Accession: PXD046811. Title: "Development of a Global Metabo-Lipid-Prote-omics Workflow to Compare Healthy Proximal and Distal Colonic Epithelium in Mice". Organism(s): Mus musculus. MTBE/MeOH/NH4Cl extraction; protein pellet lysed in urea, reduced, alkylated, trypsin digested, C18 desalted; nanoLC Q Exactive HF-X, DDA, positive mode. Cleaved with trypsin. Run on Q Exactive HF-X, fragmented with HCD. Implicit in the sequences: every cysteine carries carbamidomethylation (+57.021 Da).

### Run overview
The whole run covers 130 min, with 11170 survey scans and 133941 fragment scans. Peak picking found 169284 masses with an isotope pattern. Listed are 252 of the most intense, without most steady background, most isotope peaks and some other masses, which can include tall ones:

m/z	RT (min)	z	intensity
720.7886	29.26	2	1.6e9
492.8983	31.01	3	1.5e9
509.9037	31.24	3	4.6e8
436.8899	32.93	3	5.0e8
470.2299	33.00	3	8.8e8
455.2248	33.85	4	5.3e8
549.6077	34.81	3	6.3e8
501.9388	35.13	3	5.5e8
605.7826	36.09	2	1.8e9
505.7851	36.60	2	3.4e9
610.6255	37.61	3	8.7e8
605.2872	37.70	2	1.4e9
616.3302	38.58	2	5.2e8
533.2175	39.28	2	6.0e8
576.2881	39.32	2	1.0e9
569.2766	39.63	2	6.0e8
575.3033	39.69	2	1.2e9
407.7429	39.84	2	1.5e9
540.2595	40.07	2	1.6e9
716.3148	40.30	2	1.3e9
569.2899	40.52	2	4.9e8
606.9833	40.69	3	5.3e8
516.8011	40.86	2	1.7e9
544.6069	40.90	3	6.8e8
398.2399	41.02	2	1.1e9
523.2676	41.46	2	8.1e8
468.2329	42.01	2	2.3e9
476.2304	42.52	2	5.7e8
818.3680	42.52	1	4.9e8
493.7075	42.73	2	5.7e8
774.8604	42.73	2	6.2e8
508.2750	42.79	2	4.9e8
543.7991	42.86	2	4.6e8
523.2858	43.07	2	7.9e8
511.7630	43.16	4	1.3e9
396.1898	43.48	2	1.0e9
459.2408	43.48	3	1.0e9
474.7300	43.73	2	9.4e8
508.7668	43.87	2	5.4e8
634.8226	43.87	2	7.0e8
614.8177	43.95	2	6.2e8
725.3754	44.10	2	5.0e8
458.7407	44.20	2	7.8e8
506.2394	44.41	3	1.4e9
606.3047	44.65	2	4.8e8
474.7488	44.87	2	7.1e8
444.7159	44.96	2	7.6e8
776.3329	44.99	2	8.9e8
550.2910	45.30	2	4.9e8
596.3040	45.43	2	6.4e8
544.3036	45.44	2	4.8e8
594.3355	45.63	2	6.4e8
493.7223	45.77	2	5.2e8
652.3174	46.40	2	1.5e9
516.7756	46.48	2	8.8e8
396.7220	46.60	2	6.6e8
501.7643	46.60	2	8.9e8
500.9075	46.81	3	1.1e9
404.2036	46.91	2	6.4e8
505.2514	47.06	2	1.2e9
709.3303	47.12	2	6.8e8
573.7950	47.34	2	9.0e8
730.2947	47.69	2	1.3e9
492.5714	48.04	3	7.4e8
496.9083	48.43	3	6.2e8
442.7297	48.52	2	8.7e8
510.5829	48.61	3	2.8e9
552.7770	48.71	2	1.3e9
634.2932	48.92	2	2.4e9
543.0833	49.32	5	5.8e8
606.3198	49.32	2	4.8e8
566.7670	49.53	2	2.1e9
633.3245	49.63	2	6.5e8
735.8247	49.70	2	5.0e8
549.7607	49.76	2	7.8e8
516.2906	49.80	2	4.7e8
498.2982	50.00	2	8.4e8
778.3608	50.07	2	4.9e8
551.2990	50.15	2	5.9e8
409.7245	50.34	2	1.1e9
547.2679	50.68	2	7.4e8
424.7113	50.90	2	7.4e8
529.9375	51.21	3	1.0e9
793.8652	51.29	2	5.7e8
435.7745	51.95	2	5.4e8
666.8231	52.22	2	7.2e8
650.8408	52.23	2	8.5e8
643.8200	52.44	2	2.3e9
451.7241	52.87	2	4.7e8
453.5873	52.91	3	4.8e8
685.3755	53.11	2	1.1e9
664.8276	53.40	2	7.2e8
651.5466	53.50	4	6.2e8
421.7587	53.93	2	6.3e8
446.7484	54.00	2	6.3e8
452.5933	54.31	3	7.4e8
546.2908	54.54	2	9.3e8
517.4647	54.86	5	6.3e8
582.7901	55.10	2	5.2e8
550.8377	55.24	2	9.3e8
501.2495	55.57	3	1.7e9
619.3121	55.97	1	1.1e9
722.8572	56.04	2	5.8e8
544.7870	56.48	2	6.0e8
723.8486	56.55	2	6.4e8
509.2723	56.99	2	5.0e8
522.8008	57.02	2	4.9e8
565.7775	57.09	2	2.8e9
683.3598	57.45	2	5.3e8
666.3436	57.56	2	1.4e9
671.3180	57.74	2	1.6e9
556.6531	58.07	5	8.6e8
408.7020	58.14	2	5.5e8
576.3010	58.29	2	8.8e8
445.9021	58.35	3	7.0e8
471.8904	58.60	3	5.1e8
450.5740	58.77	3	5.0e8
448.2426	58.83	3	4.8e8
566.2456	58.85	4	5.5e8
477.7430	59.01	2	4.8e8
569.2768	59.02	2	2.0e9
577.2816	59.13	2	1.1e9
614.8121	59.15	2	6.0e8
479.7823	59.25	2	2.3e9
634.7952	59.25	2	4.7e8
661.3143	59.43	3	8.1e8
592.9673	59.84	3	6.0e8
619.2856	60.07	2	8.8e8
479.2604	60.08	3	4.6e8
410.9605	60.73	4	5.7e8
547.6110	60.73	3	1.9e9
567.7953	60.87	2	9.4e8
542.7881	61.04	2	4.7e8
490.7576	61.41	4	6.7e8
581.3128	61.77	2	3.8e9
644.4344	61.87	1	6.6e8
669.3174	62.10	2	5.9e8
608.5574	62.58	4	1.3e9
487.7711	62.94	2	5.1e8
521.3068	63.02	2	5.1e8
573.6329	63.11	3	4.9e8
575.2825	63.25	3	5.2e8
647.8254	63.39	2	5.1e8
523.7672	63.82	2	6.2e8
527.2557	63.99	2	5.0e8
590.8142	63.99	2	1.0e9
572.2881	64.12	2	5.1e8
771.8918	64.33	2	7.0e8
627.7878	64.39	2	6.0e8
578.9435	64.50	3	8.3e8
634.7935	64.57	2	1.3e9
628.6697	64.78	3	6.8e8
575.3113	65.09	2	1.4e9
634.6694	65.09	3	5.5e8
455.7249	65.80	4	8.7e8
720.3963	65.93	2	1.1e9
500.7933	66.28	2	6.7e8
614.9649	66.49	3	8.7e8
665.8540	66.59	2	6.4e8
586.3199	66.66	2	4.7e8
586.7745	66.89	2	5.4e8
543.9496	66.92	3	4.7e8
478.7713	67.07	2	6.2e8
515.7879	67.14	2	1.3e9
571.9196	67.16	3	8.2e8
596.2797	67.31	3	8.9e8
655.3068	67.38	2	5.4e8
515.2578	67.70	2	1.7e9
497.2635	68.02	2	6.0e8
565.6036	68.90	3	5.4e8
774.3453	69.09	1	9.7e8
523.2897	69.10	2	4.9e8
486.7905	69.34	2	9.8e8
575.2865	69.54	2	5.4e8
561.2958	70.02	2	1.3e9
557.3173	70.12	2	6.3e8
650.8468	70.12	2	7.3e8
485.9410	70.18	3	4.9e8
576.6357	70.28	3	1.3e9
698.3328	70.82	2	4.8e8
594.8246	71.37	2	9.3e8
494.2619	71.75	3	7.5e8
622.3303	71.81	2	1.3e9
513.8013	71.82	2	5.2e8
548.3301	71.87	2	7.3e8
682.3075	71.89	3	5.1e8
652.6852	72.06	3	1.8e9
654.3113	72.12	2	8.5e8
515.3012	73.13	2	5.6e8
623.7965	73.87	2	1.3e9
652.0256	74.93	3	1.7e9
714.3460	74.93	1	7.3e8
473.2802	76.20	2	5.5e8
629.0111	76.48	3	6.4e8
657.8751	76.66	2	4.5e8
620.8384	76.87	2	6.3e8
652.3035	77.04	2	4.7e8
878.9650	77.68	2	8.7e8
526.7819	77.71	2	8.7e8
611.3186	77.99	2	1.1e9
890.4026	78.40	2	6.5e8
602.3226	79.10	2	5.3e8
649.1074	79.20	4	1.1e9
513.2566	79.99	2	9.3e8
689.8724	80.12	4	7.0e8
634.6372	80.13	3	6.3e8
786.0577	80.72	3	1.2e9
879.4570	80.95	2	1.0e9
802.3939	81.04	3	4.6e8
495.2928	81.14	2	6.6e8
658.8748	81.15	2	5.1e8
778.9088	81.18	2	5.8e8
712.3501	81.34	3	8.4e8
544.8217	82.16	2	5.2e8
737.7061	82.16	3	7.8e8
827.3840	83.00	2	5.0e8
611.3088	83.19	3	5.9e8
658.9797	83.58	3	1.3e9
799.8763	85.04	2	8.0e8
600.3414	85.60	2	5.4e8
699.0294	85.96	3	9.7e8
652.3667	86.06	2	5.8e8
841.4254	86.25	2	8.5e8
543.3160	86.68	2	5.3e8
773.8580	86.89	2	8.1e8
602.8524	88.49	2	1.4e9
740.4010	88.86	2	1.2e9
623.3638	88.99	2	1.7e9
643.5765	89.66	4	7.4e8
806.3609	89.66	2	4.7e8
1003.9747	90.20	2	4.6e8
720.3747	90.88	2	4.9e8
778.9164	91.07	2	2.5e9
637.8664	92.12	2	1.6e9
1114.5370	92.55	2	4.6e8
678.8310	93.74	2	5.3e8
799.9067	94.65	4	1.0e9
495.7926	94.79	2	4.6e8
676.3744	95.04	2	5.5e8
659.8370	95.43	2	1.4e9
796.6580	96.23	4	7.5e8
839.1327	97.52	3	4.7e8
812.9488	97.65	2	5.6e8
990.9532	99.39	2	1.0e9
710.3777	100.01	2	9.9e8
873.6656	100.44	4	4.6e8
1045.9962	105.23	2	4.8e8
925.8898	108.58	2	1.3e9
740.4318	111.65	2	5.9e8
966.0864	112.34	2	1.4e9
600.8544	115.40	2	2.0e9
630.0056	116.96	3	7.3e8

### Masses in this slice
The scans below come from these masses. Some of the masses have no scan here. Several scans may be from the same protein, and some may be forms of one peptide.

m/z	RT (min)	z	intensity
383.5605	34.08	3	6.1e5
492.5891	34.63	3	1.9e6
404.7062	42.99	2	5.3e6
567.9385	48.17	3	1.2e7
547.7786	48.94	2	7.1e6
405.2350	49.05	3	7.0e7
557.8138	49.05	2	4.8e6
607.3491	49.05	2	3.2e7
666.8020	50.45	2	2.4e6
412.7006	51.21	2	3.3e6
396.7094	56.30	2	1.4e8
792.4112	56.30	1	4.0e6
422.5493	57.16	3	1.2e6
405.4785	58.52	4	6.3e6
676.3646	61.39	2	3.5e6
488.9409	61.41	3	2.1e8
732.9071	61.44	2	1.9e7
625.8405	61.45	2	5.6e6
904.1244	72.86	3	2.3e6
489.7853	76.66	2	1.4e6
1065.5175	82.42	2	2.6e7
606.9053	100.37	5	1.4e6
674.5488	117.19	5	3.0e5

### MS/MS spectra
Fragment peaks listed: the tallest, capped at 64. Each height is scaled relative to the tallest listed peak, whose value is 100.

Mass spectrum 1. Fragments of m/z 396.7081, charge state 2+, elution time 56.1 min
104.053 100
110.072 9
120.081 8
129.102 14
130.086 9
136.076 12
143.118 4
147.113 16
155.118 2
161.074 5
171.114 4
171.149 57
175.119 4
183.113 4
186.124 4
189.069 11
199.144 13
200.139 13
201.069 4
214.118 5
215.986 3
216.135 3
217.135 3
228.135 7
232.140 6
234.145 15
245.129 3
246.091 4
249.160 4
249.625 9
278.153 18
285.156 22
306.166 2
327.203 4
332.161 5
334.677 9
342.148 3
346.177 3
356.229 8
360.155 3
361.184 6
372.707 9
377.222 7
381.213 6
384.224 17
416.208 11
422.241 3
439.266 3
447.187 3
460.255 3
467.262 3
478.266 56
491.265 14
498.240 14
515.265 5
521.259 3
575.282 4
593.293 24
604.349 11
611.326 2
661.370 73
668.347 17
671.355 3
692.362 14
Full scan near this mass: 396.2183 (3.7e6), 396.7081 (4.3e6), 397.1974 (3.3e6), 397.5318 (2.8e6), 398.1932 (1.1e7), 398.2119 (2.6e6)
Call: MGINVMK [99%]
Source protein: Fatty acid-binding protein, intestinal (Fabp2, P55050)
Annotated peaks:
mz,ion
147.113,y1
278.153,y2
377.222,y3
491.265,y4
604.349,y5
661.370,y6
189.069,b2
515.265,b5
129.102,y1-H2O
130.086,y1-NH3
498.240,b5-NH3
161.074,a2
285.156,GIN internal
327.203,INV internal
384.224,GINV internal
104.053,M immonium
Further peaks fit a co-eluting peptide: VVDPFSK (2+, m/z 396.22): b2 199.144, y2 234.145, y3 381.213, y4 478.266, y5 593.293, y6 692.362

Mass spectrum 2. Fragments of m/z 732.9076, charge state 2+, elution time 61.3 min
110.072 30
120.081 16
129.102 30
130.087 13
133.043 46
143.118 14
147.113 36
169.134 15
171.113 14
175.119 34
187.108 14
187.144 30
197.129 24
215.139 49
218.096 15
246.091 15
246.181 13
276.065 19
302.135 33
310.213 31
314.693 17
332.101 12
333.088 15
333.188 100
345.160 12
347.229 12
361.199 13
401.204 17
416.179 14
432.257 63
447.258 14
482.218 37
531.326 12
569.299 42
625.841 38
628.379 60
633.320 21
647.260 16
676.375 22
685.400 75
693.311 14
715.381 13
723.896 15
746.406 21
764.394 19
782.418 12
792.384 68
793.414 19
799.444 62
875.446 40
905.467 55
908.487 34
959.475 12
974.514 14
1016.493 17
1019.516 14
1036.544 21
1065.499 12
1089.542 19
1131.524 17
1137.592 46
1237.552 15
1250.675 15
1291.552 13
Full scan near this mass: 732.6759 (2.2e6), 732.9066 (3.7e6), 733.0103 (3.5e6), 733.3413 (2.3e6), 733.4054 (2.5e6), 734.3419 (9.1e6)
Call: LTITQDGNKFTVK [99%]
Source protein: Fatty acid-binding protein, intestinal (Fabp2, P55050)
Annotated peaks:
mz,ion
147.113,y1
246.181,y2
347.229,y3
908.487,y8
1036.544,y9
1137.592,y10
569.299,y10++
1250.675,y11
625.841,y11++
215.139,b2
129.102,y1-H2O
130.087,y1-NH3
1019.516,y9-NH3
197.129,b2-H2O
310.213,b3-H2O
187.144,a2
723.896,prec-H2O++
120.081,F immonium
Further peaks fit a co-eluting peptide: NMVHPNVICDGCNGPVVGTR (3+, m/z 732.68): y1 175.119, b2 246.091, y3 333.188, b3 345.160, y4 432.257, b4 482.218, y5 531.326, y6 628.379, y7 685.400, b6 693.311, b7 792.384, y8 799.444, b8 905.467, y9 959.475, y10 1016.493, b9 1065.499, y11 1131.524, b11 1237.552, y12 1291.552

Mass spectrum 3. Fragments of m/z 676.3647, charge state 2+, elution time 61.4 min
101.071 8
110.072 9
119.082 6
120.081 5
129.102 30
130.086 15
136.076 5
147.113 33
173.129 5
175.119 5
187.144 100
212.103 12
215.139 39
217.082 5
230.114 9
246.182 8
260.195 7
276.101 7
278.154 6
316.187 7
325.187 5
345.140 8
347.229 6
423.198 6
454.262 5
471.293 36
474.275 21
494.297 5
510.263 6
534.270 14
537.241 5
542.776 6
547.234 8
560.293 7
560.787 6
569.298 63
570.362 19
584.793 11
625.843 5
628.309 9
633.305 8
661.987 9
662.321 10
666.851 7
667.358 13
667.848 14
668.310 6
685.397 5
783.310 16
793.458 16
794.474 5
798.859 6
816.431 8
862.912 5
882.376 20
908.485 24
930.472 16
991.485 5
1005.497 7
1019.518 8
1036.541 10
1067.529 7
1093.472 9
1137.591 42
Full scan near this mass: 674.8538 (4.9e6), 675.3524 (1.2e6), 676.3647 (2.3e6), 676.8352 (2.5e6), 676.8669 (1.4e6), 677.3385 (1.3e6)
Compared with scan 2, the neutral mass is about 113.09 Da lighter. Recurring here: scan 2's y1, y2, y3, y8, y9, y10, y10++ and y11++.
Call: TITQDGNKFTVK [99%]
Source protein: Fatty acid-binding protein, intestinal (Fabp2, P55050)
Annotated peaks:
mz,ion
147.113,y1
246.182,y2
347.229,y3
494.297,y4
793.458,y7
908.485,y8
1036.541,y9
1137.591,y10
569.298,y10++
625.843,y11++
215.139,b2
316.187,b3
1005.497,b9
129.102,y1-H2O
130.086,y1-NH3
1019.518,y9-NH3
510.263,y9-NH3++
560.293,y10-H2O++
560.787,y10-NH3++
187.144,a2
667.358,prec-H2O++
667.848,prec-NH3++
212.103,TQ-H2O internal
230.114,TQ internal
345.140,TQD internal
101.071,Q immonium
120.081,F immonium

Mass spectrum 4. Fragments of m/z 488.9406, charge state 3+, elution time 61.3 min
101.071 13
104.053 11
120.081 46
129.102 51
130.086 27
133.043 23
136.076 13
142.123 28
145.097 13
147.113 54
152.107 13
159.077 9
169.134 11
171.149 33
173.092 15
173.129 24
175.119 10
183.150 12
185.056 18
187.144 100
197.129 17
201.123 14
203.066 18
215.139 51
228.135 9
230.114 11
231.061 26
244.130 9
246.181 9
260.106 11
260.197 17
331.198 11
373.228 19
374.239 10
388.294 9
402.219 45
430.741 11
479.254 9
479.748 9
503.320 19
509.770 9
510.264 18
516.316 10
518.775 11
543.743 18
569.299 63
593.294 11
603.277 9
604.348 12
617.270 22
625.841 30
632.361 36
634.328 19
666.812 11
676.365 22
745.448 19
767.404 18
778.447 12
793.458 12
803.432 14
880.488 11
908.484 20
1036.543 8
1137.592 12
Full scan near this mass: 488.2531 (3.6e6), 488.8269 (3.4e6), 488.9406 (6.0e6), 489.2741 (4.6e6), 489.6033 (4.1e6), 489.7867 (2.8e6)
Same neutral mass as scan 2, in a different charge state and at about the same time. The peaks in common include scan 2's b2, y1, y2, y8, y9, y10, y10++ and y11++.
Call: LTITQDGNKFTVK [99%]
Source protein: Fatty acid-binding protein, intestinal (Fabp2, P55050)
Annotated peaks:
mz,ion
147.113,y1
246.181,y2
793.458,y7
908.484,y8
1036.543,y9
518.775,y9++
1137.592,y10
569.299,y10++
625.841,y11++
676.365,y12++
215.139,b2
129.102,y1-H2O
130.086,y1-NH3
509.770,y9-H2O++
510.264,y9-NH3++
197.129,b2-H2O
187.144,a2
101.071,Q immonium
120.081,F immonium

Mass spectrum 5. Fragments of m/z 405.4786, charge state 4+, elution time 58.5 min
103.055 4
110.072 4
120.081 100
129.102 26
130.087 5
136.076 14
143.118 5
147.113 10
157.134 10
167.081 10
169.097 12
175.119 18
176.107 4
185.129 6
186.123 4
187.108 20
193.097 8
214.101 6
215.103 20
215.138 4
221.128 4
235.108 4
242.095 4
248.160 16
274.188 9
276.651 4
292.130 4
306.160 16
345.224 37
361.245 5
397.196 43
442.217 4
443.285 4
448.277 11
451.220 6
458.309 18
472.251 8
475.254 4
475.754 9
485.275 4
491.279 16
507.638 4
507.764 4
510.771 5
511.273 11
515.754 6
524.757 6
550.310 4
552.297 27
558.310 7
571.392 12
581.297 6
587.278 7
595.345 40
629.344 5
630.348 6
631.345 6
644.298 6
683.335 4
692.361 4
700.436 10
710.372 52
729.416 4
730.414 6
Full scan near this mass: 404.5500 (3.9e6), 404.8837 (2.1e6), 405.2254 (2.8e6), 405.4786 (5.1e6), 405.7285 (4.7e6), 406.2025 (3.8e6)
Call: FTRVDN[Deamidated]GKELIAVR [95%]
Source protein: Fatty acid-binding protein, intestinal (Fabp2, P55050)
Annotated peaks:
mz,ion
175.119,y1
274.188,y2
345.224,y3
458.309,y4
571.392,y5
700.436,y6
443.285,y8++
558.310,y10++
491.279,y13+++
524.757,b9++
581.297,b10++
515.754,b9-H2O++
221.128,a2
472.251,TRVD internal
120.081,F immonium

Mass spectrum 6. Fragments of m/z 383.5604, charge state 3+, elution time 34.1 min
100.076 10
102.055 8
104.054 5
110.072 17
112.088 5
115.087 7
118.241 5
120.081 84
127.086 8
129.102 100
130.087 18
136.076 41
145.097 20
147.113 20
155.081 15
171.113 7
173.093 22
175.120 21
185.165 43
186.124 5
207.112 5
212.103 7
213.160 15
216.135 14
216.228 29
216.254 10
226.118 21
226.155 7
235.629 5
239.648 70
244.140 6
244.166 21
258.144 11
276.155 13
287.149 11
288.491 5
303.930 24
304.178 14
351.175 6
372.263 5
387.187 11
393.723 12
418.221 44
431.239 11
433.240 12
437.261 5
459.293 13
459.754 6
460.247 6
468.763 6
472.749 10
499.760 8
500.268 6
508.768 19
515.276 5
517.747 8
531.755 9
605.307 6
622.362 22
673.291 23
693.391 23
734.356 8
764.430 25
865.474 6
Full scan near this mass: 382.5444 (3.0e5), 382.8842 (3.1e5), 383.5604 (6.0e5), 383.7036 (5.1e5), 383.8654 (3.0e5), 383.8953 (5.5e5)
Call: IVATAAYSKPK [99%]
Source protein: Mitogen-activated protein kinase kinase kinase 7 (Map3k7, Q923A8)
Annotated peaks:
mz,ion
147.113,y1
244.166,y2
372.263,y3
459.293,y4
622.362,y5
693.391,y6
764.430,y7
865.474,y8
433.240,y8++
468.763,y9++
213.160,b2
129.102,y1-H2O
130.087,y1-NH3
226.155,y2-H2O
459.754,y9-H2O++
460.247,y9-NH3++
185.165,a2
136.076,Y immonium

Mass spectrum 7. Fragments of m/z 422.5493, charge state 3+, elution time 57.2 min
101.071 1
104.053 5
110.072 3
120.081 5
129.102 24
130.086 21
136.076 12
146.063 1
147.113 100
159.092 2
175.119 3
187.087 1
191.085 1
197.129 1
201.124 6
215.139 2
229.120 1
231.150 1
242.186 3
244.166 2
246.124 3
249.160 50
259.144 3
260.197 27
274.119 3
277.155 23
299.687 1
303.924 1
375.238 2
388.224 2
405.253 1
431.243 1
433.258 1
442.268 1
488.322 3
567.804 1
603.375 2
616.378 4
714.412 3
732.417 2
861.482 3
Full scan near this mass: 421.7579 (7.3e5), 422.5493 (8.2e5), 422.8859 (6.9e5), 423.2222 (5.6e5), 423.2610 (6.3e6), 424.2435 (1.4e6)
Call: MSWFGSKPTPK [99%]
Source protein: Golgin subfamily A member 1 (Golga1, Q9CW79)
Annotated peaks:
mz,ion
147.113,y1
244.166,y2
442.268,y4
714.412,y7
861.482,y8
431.243,y8++
567.804,y10++
129.102,y1-H2O
130.086,y1-NH3
191.085,a2
246.124,SW-CO internal
274.119,SW internal
104.053,M immonium
120.081,F immonium
159.092,W immonium

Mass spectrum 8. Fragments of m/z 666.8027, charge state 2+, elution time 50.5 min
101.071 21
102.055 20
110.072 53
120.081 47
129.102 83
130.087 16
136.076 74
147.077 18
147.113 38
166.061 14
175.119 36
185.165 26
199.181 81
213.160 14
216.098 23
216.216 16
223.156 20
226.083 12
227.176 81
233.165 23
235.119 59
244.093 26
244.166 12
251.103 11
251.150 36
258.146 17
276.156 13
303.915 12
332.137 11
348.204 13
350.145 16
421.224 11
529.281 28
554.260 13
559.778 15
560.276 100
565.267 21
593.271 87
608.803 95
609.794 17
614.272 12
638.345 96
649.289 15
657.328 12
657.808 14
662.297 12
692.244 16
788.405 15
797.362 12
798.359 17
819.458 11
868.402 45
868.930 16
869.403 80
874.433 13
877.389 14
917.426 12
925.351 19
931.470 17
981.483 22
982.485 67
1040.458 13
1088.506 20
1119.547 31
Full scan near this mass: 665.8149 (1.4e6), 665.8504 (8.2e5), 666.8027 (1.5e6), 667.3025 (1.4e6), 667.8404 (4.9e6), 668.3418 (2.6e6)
Call: NENYEKFMEK picked at isotope +1 [65%]
Source protein: Fatty acid-binding protein, intestinal (Fabp2, P55050), if the peptide is right
Annotated peaks:
mz,ion
147.113,y1
276.156,y2
554.260,y4
1088.506,y8
244.093,b2
129.102,y1-H2O
130.087,y1-NH3
258.146,y2-H2O
226.083,b2-H2O
216.098,a2
102.055,E immonium
120.081,F immonium
136.076,Y immonium

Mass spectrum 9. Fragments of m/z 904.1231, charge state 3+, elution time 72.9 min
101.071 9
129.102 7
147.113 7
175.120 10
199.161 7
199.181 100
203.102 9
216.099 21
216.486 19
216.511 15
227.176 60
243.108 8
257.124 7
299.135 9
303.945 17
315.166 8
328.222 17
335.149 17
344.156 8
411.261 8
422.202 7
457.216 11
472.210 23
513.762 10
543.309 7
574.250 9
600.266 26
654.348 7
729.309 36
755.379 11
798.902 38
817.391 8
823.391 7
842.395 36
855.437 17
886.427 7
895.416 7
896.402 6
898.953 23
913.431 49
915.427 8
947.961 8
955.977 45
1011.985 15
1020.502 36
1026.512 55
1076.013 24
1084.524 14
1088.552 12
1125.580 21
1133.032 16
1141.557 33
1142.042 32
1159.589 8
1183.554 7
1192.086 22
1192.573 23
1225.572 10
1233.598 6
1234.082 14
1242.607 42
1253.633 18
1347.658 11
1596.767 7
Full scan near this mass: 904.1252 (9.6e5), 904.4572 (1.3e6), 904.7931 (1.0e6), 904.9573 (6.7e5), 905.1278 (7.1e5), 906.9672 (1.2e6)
Call: LITTNQENSLSQQQVLALEQHCR [99%]
Source protein: Golgin subfamily A member 1 (Golga1, Q9CW79)
Annotated peaks:
mz,ion
175.120,y1
335.149,y2
472.210,y3
600.266,y4
729.309,y5
842.395,y6
913.431,y7
457.216,y7++
1026.512,y8
513.762,y8++
1125.580,y9
1253.633,y10
755.379,y12++
1596.767,y13
798.902,y13++
855.437,y14++
898.953,y15++
955.977,y16++
1020.502,y17++
1084.524,y18++
1141.557,y19++
1192.086,y20++
1242.607,y21++
227.176,b2
328.222,b3
543.309,b5
895.416,y7-H2O
896.402,y7-NH3
1011.985,y17-NH3++
1076.013,y18-NH3++
1133.032,y19-NH3++
1183.554,y20-NH3++
1233.598,y21-H2O++
1234.082,y21-NH3++
411.261,b4-H2O
654.348,b6-NH3
199.181,a2
203.102,TT internal
216.099,TN internal
243.108,NQ internal
257.124,QQ internal
315.166,NSL internal
344.156,TNQ internal
101.071,Q immonium

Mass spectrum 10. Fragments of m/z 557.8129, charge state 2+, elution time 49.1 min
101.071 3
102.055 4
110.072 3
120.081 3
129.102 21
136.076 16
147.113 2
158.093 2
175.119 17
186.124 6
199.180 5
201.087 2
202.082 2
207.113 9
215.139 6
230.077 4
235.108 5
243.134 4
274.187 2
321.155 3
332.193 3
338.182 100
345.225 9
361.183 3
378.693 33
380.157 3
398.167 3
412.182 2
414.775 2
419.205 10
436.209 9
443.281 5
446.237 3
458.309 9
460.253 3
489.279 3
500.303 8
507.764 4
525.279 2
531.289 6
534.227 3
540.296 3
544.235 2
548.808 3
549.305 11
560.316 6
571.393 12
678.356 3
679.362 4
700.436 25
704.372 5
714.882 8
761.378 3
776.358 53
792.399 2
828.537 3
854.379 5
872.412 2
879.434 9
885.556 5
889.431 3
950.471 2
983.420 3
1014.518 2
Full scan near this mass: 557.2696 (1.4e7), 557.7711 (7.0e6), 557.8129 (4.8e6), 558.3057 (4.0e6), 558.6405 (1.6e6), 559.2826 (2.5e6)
Relative to scan 5, this peptide measures about 504.27 Da lighter. Recurring here: scan 5's y1, y2, y3, y4, y5, y6 and y8++.
Call: DNGKELIAVR [99%]
Source protein: Fatty acid-binding protein, intestinal (Fabp2, P55050)
Annotated peaks:
mz,ion
175.119,y1
274.187,y2
345.225,y3
458.309,y4
571.393,y5
700.436,y6
828.537,y7
885.556,y8
443.281,y8++
500.303,y9++
230.077,b2
544.235,b5
158.093,y1-NH3
398.167,b4-NH3
202.082,a2
548.808,prec-H2O++
549.305,prec-NH3++
102.055,E immonium

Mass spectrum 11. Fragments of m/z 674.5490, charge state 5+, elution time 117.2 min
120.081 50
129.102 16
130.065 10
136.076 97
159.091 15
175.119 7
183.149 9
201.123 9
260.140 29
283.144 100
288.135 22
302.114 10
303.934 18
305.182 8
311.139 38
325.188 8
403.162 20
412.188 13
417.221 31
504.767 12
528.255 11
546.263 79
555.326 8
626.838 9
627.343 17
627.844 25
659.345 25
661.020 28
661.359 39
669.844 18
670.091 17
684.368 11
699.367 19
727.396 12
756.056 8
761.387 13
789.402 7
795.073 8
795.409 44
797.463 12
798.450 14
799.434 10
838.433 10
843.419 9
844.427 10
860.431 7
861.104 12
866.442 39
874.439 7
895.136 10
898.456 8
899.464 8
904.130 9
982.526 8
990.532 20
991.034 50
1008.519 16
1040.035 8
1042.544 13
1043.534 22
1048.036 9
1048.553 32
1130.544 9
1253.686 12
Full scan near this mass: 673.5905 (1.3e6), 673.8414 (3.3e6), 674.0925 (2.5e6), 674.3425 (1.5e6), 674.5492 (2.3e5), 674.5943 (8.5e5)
Call: LSTHELTSLLEKELEQSQKEASDLLEQNR [90%]
Source protein: Myosin phosphatase Rho-interacting protein (Mprip, P97434)
Annotated peaks:
mz,ion
175.119,y1
417.221,y3
546.263,y4
659.345,y5
201.123,b2
982.526,b9
866.442,b23+++
904.130,b24+++
528.255,y4-H2O
Further peaks fit a co-eluting peptide: YFTWDPTRFPQPLNMLEHLASK (4+, m/z 673.59): y3 305.182, b2 311.139, b3 412.188, y5 555.326, y6 684.368

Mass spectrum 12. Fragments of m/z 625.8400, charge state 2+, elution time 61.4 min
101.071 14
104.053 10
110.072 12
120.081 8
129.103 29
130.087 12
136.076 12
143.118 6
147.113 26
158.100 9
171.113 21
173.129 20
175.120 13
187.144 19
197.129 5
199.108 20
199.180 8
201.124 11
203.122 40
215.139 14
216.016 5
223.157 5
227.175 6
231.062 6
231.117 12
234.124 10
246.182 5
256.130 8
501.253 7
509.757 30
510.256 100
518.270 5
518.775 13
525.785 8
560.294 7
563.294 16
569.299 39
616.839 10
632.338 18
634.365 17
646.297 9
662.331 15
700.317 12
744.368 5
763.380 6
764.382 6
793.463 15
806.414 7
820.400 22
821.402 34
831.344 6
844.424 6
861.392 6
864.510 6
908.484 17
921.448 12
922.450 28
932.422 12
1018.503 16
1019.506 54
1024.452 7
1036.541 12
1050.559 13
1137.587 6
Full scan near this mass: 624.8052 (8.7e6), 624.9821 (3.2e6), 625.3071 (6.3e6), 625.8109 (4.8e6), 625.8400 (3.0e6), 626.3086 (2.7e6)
Relative to scan 3, this peptide measures about 101.05 Da lighter. Shared peaks include that scan's y1, y2, y7, y8, y9, y10 and y10++. Moved by the same mass: scan 3's b3 to 215.139 (b2 here).
Call: ITQDGNKFTVK [99%]
Source protein: Fatty acid-binding protein, intestinal (Fabp2, P55050)
Annotated peaks:
mz,ion
147.113,y1
246.182,y2
793.463,y7
908.484,y8
1036.541,y9
518.775,y9++
1137.587,y10
569.299,y10++
215.139,b2
129.103,y1-H2O
130.087,y1-NH3
560.294,y10-H2O++
197.129,b2-H2O
187.144,a2
616.839,prec-H2O++
101.071,Q immonium
120.081,F immonium

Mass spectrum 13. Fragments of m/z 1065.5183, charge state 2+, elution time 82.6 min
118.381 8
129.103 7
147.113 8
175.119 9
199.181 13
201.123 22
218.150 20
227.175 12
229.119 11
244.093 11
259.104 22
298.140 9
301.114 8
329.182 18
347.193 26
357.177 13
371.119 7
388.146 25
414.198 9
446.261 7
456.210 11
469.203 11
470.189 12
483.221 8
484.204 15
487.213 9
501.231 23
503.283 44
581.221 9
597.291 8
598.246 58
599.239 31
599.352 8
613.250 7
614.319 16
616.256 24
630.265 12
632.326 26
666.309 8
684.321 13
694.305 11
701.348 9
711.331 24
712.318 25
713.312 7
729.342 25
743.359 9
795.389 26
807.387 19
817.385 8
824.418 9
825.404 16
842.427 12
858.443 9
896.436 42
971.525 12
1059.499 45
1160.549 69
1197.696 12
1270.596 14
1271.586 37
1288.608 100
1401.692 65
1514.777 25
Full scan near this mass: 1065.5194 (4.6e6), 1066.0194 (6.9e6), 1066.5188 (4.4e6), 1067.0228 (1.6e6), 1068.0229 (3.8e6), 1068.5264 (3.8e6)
Call: EVSGNELIQTYTYEGVEAK [99%]
Source protein: Fatty acid-binding protein, intestinal (Fabp2, P55050)
Annotated peaks:
mz,ion
147.113,y1
218.150,y2
347.193,y3
446.261,y4
503.283,y5
632.326,y6
795.389,y7
896.436,y8
1059.499,y9
1160.549,y10
1288.608,y11
1401.692,y12
701.348,y12++
1514.777,y13
229.119,b2
487.213,b5
616.256,b6
729.342,b7
842.427,b8
129.103,y1-H2O
329.182,y3-H2O
614.319,y6-H2O
1270.596,y11-H2O
1271.586,y11-NH3
298.140,b3-H2O
469.203,b5-H2O
470.189,b5-NH3
598.246,b6-H2O
711.331,b7-H2O
712.318,b7-NH3
824.418,b8-H2O
825.404,b8-NH3
201.123,a2
199.181,LI-CO internal
227.175,LI internal
244.093,NE internal
259.104,SGN internal
301.114,GNE internal
357.177,NEL internal
388.146,SGNE internal
414.198,GNEL internal

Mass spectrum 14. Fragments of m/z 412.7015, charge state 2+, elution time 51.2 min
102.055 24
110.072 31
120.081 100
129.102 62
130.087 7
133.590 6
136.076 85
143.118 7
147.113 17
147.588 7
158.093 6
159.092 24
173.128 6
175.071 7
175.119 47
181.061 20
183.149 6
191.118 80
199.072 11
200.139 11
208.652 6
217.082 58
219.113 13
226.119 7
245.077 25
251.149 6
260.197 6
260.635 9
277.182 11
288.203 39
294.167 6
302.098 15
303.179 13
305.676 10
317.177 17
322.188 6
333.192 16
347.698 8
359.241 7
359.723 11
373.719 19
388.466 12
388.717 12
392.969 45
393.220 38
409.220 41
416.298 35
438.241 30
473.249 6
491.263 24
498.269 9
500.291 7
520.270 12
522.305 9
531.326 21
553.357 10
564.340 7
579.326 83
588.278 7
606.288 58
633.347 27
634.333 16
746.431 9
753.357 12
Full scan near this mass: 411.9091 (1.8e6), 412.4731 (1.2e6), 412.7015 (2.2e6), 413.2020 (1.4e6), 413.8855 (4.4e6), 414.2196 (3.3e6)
Call: AFDGTWK [99%]
Source protein: Fatty acid-binding protein, intestinal (Fabp2, P55050)
Annotated peaks:
mz,ion
147.113,y1
333.192,y2
491.263,y4
606.288,y5
753.357,y6
219.113,b2
129.102,y1-H2O
130.087,y1-NH3
473.249,y4-H2O
588.278,y5-H2O
191.118,a2
120.081,F immonium
159.092,W immonium

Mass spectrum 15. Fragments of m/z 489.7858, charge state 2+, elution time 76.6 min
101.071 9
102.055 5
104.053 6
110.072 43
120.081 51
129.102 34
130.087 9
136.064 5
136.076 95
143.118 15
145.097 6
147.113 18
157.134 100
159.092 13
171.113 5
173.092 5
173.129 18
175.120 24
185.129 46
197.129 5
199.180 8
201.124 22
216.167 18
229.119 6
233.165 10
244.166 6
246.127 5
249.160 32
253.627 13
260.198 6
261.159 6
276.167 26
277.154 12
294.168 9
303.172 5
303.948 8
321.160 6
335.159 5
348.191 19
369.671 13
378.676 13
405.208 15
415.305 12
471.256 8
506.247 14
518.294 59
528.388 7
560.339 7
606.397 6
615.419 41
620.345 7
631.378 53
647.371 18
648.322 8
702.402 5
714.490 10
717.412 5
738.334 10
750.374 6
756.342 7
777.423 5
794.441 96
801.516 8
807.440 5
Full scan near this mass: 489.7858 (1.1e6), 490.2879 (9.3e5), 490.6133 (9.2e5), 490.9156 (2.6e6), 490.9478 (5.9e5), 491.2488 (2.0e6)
Call: ALYLLETR [99%]
Source protein: Golgin subfamily A member 1 (Golga1, Q9CW79)
Annotated peaks:
mz,ion
175.120,y1
276.167,y2
405.208,y3
518.294,y4
631.378,y5
794.441,y6
185.129,b2
348.191,b3
157.134,a2
249.160,LY-CO internal
277.154,LY internal
102.055,E immonium
136.076,Y immonium

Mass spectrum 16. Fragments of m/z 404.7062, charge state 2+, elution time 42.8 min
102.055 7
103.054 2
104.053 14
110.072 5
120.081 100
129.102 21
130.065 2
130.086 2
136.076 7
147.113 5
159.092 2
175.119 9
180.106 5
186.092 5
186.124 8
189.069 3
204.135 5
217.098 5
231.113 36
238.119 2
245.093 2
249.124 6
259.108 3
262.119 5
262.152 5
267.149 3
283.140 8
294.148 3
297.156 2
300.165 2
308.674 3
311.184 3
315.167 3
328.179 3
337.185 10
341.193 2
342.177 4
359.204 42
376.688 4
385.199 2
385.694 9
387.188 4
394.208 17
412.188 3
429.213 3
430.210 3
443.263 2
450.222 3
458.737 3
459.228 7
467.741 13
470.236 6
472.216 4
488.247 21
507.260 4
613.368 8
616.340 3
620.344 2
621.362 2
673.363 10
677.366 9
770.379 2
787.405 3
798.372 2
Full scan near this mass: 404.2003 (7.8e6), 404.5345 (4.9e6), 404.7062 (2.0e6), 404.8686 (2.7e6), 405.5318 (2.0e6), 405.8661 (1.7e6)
Compared with scan 1, this peptide measures about 16.00 Da heavier. Recurring here: that scan's b2 and y1. Moved by the same mass: that scan's y2 to 294.148, y4 to 507.260, y5 to 620.344, y6 to 677.366.
Call: MGINVM[Oxidation]K [90%]
Source protein: Fatty acid-binding protein, intestinal (Fabp2, P55050)
Annotated peaks:
mz,ion
147.113,y1
294.148,y2
507.260,y4
620.344,y5
677.366,y6
189.069,b2
129.102,y1-H2O
130.086,y1-NH3
443.263,y4-CH4SO
613.368,y6-CH4SO
104.053,M immonium
Further peaks fit a co-eluting peptide: EFFNGKEPSR (3+, m/z 404.20): y1 175.119, y2 262.152, y3 359.204, y4 488.247, y5 616.340, y6 673.363, y7 787.405

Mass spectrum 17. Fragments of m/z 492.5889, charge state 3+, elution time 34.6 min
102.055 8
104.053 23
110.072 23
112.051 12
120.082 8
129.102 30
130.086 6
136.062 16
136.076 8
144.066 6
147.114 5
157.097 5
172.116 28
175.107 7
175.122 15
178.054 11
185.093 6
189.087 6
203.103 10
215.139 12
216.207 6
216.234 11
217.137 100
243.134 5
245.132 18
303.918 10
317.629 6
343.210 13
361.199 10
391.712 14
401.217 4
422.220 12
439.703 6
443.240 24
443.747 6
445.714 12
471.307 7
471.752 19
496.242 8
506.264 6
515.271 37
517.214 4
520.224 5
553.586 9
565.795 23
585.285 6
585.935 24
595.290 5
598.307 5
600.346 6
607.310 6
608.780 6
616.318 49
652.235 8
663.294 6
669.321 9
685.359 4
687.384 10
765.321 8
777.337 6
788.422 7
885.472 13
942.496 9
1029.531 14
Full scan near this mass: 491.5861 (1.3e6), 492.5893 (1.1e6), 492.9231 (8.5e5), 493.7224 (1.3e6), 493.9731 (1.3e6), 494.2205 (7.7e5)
Call: MITTSGPTSEKPAR [99%]
Source protein: Mitogen-activated protein kinase kinase kinase 7 (Map3k7, Q923A8)
Annotated peaks:
mz,ion
175.122,y1
343.210,y3
471.307,y4
600.346,y5
687.384,y6
788.422,y7
885.472,y8
443.240,y8++
942.496,y9
471.752,y9++
1029.531,y10
515.271,y10++
565.795,y11++
616.318,y12++
245.132,b2
506.264,y10-H2O++
607.310,y12-H2O++
217.137,a2
175.107,TT-CO internal
185.093,TT-H2O internal
189.087,TS internal
203.103,TT internal
215.139,IT internal
102.055,E immonium
104.053,M immonium

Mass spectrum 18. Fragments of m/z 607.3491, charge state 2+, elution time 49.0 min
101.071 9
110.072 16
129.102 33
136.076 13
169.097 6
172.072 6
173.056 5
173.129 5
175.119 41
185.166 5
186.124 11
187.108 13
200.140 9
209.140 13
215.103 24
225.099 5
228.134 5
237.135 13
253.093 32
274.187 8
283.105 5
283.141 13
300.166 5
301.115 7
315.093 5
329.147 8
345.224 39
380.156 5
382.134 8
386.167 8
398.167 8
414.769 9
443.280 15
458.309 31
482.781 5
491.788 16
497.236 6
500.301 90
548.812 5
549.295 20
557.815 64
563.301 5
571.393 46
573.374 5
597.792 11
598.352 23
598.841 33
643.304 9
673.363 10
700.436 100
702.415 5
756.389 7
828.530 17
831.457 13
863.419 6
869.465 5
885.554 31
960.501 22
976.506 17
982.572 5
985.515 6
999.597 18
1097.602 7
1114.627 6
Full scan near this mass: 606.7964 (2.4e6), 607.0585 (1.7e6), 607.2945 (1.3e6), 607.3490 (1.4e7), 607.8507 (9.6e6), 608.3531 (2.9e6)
Compared with scan 10, this peptide measures about 99.07 Da heavier. The two peak together, so the shorter may have broken off the longer in the ion source. Shared peaks include scan 10's y3, y4, y5, y6, y7, y8, y8++ and y9++. Shifted by that mass: that scan's b2 to 329.147 (b3 here), b5 to 643.304 (b6 here).
Call: VDNGKELIAVR [99%]
Source protein: Fatty acid-binding protein, intestinal (Fabp2, P55050)
Annotated peaks:
mz,ion
175.119,y1
274.187,y2
345.224,y3
458.309,y4
571.393,y5
700.436,y6
828.530,y7
414.769,y7++
885.554,y8
443.280,y8++
999.597,y9
500.301,y9++
1114.627,y10
557.815,y10++
215.103,b2
329.147,b3
386.167,b4
643.304,b6
756.389,b7
869.465,b8
982.572,y9-NH3
491.788,y9-NH3++
1097.602,y10-NH3
548.812,y10-H2O++
497.236,b5-NH3
187.108,a2
598.841,prec-NH3++
172.072,NG internal
186.124,GK internal
300.166,NGK internal

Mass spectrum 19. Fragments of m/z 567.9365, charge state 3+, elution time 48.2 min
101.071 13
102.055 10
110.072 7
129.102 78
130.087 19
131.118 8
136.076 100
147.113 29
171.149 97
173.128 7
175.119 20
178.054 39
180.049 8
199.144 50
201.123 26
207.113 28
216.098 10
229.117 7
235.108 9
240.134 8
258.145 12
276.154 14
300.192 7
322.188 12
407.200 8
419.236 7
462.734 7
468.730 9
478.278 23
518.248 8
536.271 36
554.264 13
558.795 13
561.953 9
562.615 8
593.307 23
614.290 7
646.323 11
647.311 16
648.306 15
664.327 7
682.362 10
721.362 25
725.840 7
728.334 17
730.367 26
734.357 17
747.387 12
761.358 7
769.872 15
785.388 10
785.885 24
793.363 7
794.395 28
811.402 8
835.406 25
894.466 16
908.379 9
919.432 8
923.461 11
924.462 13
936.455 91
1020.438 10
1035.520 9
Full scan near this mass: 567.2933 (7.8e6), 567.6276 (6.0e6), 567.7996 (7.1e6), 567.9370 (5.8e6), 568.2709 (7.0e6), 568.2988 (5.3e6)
Call: VDRNENYEKFMEK [99%]
Source protein: Fatty acid-binding protein, intestinal (Fabp2, P55050)
Annotated peaks:
mz,ion
147.113,y1
276.154,y2
407.200,y3
554.264,y4
682.362,y5
811.402,y6
614.290,b5
728.334,b6
1020.438,b8
648.306,b10++
129.102,y1-H2O
130.087,y1-NH3
258.145,y2-H2O
102.055,E immonium
136.076,Y immonium
Further peaks fit a co-eluting peptide: VVTNQDGVFR (2+, m/z 567.80): y1 175.119, b2 199.144, b3 300.192, y2 322.188, y4 478.278, y5 593.307, y6 721.362, y7 835.406, y8 936.455, y9 1035.520

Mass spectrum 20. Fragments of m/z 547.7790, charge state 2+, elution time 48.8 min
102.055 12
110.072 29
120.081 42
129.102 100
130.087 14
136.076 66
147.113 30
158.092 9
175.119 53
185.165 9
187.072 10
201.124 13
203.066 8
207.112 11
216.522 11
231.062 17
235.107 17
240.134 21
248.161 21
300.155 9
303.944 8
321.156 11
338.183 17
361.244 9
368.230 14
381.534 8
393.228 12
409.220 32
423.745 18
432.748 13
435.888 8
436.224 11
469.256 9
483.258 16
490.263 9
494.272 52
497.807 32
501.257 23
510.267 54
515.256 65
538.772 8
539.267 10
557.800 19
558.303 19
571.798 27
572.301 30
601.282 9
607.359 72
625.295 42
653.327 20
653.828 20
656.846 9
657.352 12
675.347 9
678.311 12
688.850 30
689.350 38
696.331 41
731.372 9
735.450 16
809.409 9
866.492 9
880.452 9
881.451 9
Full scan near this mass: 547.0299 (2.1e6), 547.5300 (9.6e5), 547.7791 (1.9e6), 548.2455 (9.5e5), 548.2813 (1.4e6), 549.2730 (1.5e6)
Call: DDEKLTAFR [99%]
Source protein: NADH dehydrogenase [ubiquinone] 1 beta subcomplex subunit 1 (Ndufb1, P0DN34)
Annotated peaks:
mz,ion
175.119,y1
393.228,y3
494.272,y4
607.359,y5
735.450,y6
368.230,y6++
432.748,y7++
490.263,y8++
231.062,b2
601.282,b5
158.092,y1-NH3
423.745,y7-H2O++
203.066,a2
538.772,prec-H2O++
539.267,prec-NH3++
102.055,E immonium
120.081,F immonium
Further peaks fit a co-eluting peptide: KRHEM[Oxidation]PPHIYAIADTAYR (4+, m/z 547.03): y2 338.183, y3 409.220, y4 510.267, y5 625.295, y6 696.331, y8 880.452

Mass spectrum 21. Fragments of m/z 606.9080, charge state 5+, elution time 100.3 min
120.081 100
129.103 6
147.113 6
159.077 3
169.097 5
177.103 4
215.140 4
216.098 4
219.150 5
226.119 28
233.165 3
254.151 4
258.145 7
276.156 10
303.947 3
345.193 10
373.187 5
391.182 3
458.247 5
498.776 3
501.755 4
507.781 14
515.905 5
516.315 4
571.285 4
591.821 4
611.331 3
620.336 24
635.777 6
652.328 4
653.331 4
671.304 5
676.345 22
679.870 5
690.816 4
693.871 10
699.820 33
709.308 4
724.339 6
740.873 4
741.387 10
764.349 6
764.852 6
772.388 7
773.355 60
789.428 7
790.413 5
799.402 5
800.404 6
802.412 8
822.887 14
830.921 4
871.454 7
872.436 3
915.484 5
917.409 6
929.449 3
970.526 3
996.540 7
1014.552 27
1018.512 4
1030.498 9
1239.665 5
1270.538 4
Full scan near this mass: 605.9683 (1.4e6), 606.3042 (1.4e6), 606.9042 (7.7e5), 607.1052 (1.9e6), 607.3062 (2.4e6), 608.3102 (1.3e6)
Call: EHWVHILVPAGFVFGCYLDRKDDEK [99%]
Source protein: NADH dehydrogenase [ubiquinone] 1 beta subcomplex subunit 1 (Ndufb1, P0DN34)
Annotated peaks:
mz,ion
147.113,y1
276.156,y2
391.182,y3
790.413,y6
1018.512,y8
671.304,y10++
699.820,y11++
773.355,y12++
515.905,y12+++
822.887,y13++
915.484,b7
458.247,b7++
1014.552,b8
507.781,b8++
591.821,b10++
1239.665,b11
620.336,b11++
693.871,b12++
129.103,y1-H2O
258.145,y2-H2O
772.388,y6-H2O
690.816,y11-H2O++
764.349,y12-H2O++
996.540,b8-H2O
498.776,b8-H2O++
611.331,b11-H2O++
169.097,PA internal
226.119,PAG internal
373.187,PAGF internal
120.081,F immonium
764.852,y12-H2O++ iso1

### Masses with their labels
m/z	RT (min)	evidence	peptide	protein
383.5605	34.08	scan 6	IVATAAYSKPK	Map3k7
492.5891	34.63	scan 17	MITTSGPTSEKPAR	Map3k7
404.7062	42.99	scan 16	MGINVM[Oxidation]K	Fabp2
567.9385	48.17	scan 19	VDRNENYEKFMEK	Fabp2
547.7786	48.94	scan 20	DDEKLTAFR	Ndufb1
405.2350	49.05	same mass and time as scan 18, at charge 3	VDNGKELIAVR	Fabp2
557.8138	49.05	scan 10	DNGKELIAVR	Fabp2
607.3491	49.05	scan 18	VDNGKELIAVR	Fabp2
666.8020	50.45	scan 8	NENYEKFMEK picked at isotope +1 (uncertain)	Fabp2, if the peptide is right
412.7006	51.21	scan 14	AFDGTWK	Fabp2
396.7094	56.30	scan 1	MGINVMK	Fabp2
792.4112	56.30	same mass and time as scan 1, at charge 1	MGINVMK	Fabp2
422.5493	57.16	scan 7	MSWFGSKPTPK	Golga1
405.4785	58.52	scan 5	FTRVDN[Deamidated]GKELIAVR	Fabp2
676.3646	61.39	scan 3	TITQDGNKFTVK	Fabp2
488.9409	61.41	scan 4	LTITQDGNKFTVK	Fabp2
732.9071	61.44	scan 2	LTITQDGNKFTVK	Fabp2
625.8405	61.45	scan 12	ITQDGNKFTVK	Fabp2
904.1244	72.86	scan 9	LITTNQENSLSQQQVLALEQHCR	Golga1
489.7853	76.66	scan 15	ALYLLETR	Golga1
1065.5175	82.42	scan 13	EVSGNELIQTYTYEGVEAK	Fabp2
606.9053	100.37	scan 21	EHWVHILVPAGFVFGCYLDRKDDEK	Ndufb1
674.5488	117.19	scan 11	LSTHELTSLLEKELEQSQKEASDLLEQNR	Mprip

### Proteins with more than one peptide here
- Scans 1, 2, 3, 4, 5, 10, 12, 13, 14, 16, 18 and 19: 10 peptides of Fatty acid-binding protein, intestinal (Fabp2, P55050). These scans cover residues 2-28, 39-51 and 94-126 of its 132 residues. Scan 8 may belong here too.
- Scans 6 and 17: 2 peptides of Mitogen-activated protein kinase kinase kinase 7 (Map3k7, Q923A8). These scans cover residues 399-409 and 464-477 of its 606 residues.
- Scans 7, 9 and 15: 3 peptides of Golgin subfamily A member 1 (Golga1, Q9CW79). These scans cover residues 348-355, 387-409 and 733-743 of its 758 residues.
- Scans 20 and 21: 2 peptides of NADH dehydrogenase [ubiquinone] 1 beta subcomplex subunit 1 (Ndufb1, P0DN34). These scans cover residues 9-38 of its 57 residues.